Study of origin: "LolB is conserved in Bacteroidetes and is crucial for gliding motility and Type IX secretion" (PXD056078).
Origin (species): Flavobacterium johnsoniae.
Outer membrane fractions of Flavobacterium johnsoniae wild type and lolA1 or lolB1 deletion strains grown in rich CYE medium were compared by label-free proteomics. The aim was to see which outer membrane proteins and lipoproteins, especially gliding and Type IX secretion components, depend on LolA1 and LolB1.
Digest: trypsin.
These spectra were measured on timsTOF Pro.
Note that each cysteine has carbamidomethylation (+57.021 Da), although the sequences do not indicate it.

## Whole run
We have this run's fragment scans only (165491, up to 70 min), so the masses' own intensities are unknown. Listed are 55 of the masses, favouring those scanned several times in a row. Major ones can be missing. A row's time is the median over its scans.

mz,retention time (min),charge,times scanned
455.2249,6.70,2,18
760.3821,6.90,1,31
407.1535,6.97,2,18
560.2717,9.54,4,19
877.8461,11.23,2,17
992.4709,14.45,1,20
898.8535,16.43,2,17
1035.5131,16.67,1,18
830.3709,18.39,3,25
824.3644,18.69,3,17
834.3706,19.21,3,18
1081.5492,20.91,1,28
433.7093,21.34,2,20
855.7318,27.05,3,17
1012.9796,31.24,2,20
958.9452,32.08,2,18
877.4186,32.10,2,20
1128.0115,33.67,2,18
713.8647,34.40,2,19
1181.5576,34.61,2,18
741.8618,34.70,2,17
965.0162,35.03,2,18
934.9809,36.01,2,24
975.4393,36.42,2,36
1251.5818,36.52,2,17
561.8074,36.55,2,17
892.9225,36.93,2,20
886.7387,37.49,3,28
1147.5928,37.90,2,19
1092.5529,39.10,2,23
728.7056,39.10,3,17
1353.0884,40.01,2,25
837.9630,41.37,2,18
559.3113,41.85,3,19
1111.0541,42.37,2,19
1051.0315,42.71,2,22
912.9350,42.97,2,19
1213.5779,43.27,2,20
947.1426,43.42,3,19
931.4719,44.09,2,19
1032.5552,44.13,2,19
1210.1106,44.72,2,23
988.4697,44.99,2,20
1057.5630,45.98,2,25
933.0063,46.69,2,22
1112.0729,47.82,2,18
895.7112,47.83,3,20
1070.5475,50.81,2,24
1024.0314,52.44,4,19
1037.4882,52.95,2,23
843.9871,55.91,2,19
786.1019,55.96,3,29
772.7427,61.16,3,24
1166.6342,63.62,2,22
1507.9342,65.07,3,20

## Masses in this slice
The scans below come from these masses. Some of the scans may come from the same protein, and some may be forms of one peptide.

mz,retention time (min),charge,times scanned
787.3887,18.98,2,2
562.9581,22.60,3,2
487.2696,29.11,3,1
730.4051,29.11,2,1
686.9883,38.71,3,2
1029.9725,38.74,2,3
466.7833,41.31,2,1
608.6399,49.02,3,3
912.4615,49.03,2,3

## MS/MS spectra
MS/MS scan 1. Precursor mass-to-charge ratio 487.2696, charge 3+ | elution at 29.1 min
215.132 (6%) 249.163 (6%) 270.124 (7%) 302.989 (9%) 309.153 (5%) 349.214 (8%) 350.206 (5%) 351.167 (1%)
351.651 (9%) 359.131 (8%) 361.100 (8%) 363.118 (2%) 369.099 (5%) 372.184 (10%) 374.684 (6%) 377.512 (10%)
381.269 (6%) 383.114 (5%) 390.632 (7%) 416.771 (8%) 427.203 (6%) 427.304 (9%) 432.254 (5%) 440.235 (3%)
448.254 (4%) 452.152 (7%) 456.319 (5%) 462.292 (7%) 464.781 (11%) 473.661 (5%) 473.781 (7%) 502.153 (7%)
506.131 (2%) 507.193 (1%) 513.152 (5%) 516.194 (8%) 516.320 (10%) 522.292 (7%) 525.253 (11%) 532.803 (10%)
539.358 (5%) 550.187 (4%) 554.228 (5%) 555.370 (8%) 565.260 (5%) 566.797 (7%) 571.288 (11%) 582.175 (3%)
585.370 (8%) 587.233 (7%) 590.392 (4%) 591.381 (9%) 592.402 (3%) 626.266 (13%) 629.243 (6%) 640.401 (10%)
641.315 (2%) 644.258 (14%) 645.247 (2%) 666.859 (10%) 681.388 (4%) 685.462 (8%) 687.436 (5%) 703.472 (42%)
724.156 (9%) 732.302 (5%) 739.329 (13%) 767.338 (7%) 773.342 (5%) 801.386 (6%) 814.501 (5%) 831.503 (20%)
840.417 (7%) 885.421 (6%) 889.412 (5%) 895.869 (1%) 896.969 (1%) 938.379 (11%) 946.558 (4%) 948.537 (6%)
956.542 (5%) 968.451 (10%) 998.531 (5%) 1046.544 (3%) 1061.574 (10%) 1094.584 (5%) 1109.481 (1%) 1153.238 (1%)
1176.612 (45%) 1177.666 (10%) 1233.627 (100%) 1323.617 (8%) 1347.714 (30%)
Hits:
- ILGDDDQLKITTK	secure, 99%
Identified fragments:
1233.627	y(11)
1176.612	y(10)
703.472	y(6)
739.329	b(7)-H2O
464.781	y(8)-H2O(2+)
1061.574	y(9)
349.214	y(3)
685.462	y(6)-H2O
473.781	y(8)(2+)
522.292	y(9)-H2O(2+)
462.292	y(4)
456.319	int LKIT
1094.584	b(10)-NH3
814.501	y(7)-NH3
998.531	b(9)
946.558	y(8)
590.392	y(5)

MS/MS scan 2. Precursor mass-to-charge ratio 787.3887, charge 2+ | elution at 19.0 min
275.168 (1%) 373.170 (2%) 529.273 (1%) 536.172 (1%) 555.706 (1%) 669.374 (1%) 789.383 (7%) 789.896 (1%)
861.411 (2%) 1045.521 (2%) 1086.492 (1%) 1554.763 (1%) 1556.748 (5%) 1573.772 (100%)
Hits:
- KEDGVAIDEEVNQK	probable, 90%
Identified fragments:
1573.772	parent
1045.521	y(9)
861.411	y(7)
373.170	b(3)
275.168	y(2)
1086.492	b(10)

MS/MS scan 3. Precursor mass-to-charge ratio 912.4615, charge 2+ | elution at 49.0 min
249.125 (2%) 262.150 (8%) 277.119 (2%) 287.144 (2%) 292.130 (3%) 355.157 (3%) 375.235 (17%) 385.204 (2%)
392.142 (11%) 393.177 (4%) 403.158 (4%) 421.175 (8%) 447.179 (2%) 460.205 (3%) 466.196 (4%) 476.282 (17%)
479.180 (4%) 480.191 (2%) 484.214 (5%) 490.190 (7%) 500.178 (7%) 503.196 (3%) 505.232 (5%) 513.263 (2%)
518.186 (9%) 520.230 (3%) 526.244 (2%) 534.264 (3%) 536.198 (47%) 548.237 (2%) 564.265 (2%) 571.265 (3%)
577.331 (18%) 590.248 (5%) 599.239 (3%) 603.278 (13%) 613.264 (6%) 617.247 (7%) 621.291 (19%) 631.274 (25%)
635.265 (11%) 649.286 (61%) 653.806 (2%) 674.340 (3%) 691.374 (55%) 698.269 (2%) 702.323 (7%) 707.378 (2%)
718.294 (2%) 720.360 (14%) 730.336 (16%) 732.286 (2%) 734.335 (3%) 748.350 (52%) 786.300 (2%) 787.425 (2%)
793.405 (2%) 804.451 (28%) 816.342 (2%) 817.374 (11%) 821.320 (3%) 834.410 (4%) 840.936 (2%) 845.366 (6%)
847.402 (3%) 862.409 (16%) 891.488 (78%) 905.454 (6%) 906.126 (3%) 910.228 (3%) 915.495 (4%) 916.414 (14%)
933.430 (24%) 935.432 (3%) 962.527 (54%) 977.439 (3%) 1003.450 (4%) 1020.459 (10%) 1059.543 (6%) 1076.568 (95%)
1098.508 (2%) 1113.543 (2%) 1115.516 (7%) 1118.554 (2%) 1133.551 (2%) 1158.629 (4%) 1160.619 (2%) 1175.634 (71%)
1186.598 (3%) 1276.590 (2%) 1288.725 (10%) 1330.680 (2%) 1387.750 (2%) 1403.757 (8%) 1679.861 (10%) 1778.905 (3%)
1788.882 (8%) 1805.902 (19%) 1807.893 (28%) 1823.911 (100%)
Hits:
- GSFEDIVNASINTTLSR	secure, 99%
Identified fragments:
1823.911	parent
1076.568	y(10)
891.488	y(8)
1175.634	y(11)
649.286	b(6)
691.374	y(6)
962.527	y(9)
748.350	b(7)
536.198	b(5)
804.451	y(7)
631.274	b(6)-H2O
933.430	b(9)
621.291	a(6)
577.331	y(5)
476.282	y(4)
375.235	y(3)
730.336	b(7)-H2O
916.414	b(9)-NH3
720.360	a(7)
392.142	int FED
1288.725	y(12)
1679.861	y(15)
1020.459	b(10)
518.186	b(5)-H2O
1403.757	y(13)
421.175	b(4)
262.150	y(2)
845.366	b(8)-NH3
1059.543	y(10)-NH3
505.232	int FEDI
393.177	a(4)
1003.450	b(10)-NH3
403.158	b(4)-H2O
479.180	int SFED
674.340	y(6)-NH3
292.130	b(3)
277.119	int FE
249.125	int FE-CO
787.425	y(7)-NH3
1133.551	b(11)

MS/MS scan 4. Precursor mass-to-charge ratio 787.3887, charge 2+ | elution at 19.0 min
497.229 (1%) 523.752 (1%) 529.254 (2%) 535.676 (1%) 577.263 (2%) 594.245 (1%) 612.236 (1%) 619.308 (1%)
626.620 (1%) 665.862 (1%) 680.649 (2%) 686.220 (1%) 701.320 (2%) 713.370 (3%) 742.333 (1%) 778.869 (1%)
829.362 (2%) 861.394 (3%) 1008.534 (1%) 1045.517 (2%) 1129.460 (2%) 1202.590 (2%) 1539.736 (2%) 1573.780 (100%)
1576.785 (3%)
Hits:
- KEDGVAIDEEVNQK	uncertain, 50%
- another sequence or form	uncertain, 50%
Identified fragments:
1573.780	parent
713.370	b(7)
861.394	y(7)
529.254	b(5)
1045.517	y(9)
778.869	parent-NH3(2+)

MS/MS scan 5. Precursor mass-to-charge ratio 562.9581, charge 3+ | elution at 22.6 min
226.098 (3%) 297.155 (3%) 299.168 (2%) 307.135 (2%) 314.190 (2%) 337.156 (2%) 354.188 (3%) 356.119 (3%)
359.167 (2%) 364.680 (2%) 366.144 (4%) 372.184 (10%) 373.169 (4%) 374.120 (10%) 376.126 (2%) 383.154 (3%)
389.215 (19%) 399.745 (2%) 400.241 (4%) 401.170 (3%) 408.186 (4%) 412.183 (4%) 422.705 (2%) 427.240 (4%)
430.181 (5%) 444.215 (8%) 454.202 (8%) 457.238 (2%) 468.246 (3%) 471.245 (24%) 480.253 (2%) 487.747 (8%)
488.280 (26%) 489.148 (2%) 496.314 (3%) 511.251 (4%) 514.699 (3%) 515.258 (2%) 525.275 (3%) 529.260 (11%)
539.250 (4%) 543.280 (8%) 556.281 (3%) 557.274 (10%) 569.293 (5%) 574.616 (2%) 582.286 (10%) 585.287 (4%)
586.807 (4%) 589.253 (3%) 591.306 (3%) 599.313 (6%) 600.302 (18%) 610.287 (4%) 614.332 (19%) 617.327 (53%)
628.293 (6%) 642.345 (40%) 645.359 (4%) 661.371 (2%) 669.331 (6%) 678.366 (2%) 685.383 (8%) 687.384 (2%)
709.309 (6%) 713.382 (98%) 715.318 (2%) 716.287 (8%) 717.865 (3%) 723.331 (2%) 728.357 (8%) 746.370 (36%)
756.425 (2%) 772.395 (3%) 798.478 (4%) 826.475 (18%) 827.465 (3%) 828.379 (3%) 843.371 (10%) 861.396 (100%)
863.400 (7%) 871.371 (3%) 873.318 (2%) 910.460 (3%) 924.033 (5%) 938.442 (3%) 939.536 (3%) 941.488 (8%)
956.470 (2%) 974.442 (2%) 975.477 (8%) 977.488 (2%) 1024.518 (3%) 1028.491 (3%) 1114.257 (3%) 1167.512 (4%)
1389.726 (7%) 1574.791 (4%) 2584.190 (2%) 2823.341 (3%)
Hits:
- IKEDGVAIDEEVNQK	secure, 99%
Identified fragments:
861.396	y(7)
713.382	b(7)
617.327	y(5)
642.345	b(6)
746.370	y(6)
488.280	y(4)
471.245	b(9)(2+)
389.215	y(3)
600.302	b(11)(2+)
826.475	b(8)
372.184	y(3)-NH3
557.274	parent-NH3(3+)
374.120	int DEE
843.371	y(7)-H2O
941.488	b(9)
728.357	y(6)-H2O
543.280	b(5)
487.747	y(8)(2+)
599.313	y(5)-H2O
798.478	a(8)
1028.491	y(9)-NH3
525.275	b(5)-H2O
401.170	int EDGV
468.246	b(4)-H2O
723.331	y(13)(2+)
364.680	y(6)-H2O(2+)
956.470	y(8)-H2O

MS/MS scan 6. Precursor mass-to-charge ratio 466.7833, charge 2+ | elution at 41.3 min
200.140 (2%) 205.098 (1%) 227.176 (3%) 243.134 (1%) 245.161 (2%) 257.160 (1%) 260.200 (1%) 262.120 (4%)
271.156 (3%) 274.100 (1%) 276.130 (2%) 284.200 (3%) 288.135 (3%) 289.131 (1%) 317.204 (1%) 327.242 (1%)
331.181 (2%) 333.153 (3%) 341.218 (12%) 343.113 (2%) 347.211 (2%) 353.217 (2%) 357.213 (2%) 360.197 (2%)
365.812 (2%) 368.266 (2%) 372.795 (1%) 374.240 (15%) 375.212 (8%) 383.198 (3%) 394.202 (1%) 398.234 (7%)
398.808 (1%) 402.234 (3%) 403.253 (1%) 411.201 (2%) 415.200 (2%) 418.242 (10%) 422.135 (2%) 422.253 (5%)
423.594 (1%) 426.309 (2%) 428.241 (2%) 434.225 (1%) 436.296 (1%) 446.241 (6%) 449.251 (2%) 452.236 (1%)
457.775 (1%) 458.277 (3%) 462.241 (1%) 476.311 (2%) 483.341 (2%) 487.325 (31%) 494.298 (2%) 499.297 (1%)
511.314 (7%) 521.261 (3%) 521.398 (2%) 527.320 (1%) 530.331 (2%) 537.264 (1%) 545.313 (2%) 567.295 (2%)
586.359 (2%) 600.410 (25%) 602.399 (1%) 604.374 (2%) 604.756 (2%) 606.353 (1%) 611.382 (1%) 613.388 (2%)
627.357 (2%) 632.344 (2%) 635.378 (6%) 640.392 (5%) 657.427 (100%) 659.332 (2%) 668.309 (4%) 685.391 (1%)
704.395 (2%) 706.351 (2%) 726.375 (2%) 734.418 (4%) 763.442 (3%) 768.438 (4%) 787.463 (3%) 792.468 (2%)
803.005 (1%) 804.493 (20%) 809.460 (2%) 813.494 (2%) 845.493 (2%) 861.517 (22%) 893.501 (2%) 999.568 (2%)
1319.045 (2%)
Hits:
- GQFLINLK	probable, 85%
- another sequence or form	outside chance, 15%
Identified fragments:
487.325	y(4)
600.410	y(5)
374.240	y(3)
341.218	int LIN
446.241	b(4)
768.438	b(7)-H2O
333.153	b(3)
357.213	y(3)-NH3
457.775	parent-H2O(2+)
260.200	y(2)

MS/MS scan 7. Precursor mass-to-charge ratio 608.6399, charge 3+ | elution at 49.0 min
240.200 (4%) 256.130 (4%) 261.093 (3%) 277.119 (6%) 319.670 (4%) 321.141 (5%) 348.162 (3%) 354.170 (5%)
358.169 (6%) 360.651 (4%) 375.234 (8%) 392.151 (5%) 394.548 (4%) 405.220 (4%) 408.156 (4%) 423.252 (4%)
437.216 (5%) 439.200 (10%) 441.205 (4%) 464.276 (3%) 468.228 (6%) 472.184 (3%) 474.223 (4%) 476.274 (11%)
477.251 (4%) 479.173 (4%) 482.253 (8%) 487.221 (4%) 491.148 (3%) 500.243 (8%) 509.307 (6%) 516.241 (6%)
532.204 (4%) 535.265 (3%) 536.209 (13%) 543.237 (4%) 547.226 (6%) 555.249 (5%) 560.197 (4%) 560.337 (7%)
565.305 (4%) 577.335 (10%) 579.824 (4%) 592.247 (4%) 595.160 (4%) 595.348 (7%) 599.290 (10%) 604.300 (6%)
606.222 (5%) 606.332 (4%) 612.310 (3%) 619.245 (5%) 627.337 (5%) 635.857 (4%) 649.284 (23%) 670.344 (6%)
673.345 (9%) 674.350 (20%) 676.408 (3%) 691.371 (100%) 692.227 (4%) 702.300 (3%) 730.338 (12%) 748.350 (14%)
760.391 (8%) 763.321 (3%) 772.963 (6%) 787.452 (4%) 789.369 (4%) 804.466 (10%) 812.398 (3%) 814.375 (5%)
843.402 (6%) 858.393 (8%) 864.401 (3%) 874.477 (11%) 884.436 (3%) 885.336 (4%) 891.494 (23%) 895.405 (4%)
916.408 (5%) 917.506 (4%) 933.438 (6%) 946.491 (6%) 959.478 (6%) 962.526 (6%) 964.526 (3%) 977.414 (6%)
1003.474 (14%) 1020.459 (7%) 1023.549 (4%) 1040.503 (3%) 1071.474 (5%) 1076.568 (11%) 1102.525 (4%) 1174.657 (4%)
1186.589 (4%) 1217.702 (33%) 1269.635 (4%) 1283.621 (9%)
Same neutral mass as scan 3, at another charge and at about the same time. Shared peaks include that scan's y(3), y(4), y(5), y(6), y(7), y(8), y(9) and y(10).
Hits:
- GSFEDIVNASINTTLSR	secure, 99%
Identified fragments:
691.371	y(6)
891.494	y(8)
649.284	b(6)
674.350	y(6)-NH3
748.350	b(7)
536.209	b(5)
730.338	b(7)-H2O
476.274	y(4)
874.477	y(8)-NH3
1076.568	y(10)
577.335	y(5)
804.466	y(7)
375.234	y(3)
1020.459	b(10)
962.526	y(9)
277.119	int FE
933.438	b(9)
916.408	b(9)-NH3
635.857	y(12)-H2O(2+)

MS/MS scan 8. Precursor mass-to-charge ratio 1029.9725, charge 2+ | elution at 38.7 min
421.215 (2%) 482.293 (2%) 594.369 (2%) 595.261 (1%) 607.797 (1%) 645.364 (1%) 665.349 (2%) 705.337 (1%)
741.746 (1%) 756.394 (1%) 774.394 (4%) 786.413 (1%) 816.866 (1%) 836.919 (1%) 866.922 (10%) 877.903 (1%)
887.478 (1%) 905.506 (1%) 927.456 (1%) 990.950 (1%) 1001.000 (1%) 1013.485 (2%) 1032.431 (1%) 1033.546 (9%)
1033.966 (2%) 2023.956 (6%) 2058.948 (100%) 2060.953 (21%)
Hits:
- YYPNTSYDKFINSFDGK	uncertain, 60%
- another sequence or form	uncertain, 40%
Identified fragments:
2058.948	parent
866.922	y(15)(2+)
927.456	y(8)

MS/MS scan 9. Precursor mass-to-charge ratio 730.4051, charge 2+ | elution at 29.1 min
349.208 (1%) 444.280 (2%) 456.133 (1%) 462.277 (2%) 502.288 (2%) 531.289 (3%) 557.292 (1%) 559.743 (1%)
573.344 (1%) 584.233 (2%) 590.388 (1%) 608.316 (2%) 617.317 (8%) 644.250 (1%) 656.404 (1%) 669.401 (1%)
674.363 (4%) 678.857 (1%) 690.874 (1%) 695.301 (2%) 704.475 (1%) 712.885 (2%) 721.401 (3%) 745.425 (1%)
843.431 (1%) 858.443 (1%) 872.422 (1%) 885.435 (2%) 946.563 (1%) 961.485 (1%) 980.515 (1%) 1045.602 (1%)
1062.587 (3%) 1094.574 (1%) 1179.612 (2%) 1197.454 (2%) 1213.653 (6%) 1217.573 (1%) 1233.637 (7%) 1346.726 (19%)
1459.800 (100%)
The same neutral mass as scan 1, in a different charge state and at about the same time. Shared peaks include scan 1's y(3), y(5), y(8) and y(11).
Hits:
- ILGDDDQLKITTK	secure, 99%
Identified fragments:
1459.800	parent
1346.726	y(12)
617.317	y(11)(2+)
1233.637	y(11)
531.289	y(9)(2+)
721.401	parent-H2O(2+)
608.316	y(11)-H2O(2+)
444.280	y(4)-H2O
946.563	y(8)
349.208	y(3)
590.388	y(5)
1094.574	b(10)-NH3
980.515	b(9)-H2O

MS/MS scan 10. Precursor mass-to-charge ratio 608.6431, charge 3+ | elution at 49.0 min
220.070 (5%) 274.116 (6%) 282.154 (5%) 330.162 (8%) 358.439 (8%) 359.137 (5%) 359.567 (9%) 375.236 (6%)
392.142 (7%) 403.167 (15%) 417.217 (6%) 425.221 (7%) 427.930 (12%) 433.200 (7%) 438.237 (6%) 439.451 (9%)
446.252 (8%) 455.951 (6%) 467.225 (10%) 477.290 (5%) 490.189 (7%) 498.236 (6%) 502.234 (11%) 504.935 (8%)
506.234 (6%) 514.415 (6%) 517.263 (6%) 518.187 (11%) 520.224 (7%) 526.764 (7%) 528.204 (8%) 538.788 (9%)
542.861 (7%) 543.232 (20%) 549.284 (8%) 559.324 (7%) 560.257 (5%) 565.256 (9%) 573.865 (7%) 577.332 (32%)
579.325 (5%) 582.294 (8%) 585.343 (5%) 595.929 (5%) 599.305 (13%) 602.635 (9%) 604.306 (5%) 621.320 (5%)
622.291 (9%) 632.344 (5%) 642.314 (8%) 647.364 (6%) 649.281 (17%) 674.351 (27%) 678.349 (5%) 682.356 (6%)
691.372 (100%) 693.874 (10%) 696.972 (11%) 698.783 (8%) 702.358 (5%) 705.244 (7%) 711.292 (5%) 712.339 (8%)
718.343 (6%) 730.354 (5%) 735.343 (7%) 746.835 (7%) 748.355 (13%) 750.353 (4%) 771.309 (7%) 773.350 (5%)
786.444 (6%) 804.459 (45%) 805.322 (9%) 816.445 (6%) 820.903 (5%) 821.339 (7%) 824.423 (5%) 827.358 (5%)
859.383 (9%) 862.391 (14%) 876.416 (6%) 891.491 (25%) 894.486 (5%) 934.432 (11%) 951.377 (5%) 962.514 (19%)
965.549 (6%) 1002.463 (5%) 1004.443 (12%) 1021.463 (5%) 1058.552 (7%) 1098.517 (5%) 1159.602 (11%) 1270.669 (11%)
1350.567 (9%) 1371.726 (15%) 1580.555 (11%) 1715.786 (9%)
Same neutral mass as scan 3, in a different charge state and at about the same time. The peaks in common include scan 3's b(6), b(7), y(3), y(5), y(6), y(7), y(8) and y(9).
Hits:
- GSFEDIVNASINTTLSR	secure, 99%
Identified fragments:
691.372	y(6)
804.459	y(7)
577.332	y(5)
674.351	y(6)-NH3
891.491	y(8)
962.514	y(9)
649.281	b(6)
403.167	b(4)-H2O
862.391	b(8)
748.355	b(7)
518.187	b(5)-H2O
693.874	y(13)-NH3(2+)
538.788	y(10)(2+)
602.635	parent-H2O(3+)
446.252	y(8)(2+)
1058.552	y(10)-H2O
559.324	y(5)-H2O
786.444	y(7)-H2O
375.236	y(3)
274.116	b(3)-H2O
579.325	y(11)-H2O(2+)
730.354	b(7)-H2O
1002.463	b(10)-H2O

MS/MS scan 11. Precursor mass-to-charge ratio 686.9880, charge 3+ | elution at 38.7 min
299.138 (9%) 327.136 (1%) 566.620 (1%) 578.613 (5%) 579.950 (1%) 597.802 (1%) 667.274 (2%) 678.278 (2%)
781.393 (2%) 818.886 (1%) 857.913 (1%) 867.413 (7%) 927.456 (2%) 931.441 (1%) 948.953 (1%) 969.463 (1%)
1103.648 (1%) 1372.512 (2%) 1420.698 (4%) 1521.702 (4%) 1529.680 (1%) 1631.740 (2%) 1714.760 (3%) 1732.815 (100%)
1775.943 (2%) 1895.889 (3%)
Hits:
- YYPNTSYDKFINSFDGK	probable, 90%
Identified fragments:
1732.815	y(15)
299.138	a(2)
1521.702	y(13)
1420.698	y(12)
1895.889	y(16)
927.456	y(8)
678.278	int PNTSYD
327.136	b(2)
857.913	y(15)-H2O(2+)

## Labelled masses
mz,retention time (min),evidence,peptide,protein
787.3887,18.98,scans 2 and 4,KEDGVAIDEEVNQK,secDF
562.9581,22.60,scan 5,IKEDGVAIDEEVNQK,secDF
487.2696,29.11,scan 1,ILGDDDQLKITTK,secDF
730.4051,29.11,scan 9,ILGDDDQLKITTK,secDF
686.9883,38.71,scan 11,YYPNTSYDKFINSFDGK,secDF
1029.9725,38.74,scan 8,YYPNTSYDKFINSFDGK (uncertain),"secDF, if the peptide is right"
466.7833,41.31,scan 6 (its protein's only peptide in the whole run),GQFLINLK,PKD domain containing protein (A5FMD3) (rests on one peptide)
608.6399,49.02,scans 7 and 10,GSFEDIVNASINTTLSR,secDF
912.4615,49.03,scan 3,GSFEDIVNASINTTLSR,secDF

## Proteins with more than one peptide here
- Scans 1, 2, 3, 5, 7, 9, 10 and 11: 5 peptides of Multifunctional fusion protein (secDF, Q5I6C2). These scans cover residues 740-752, 755-769, 777-793 and 907-923 of its 991 residues. Scans 4 and 8 may belong here too.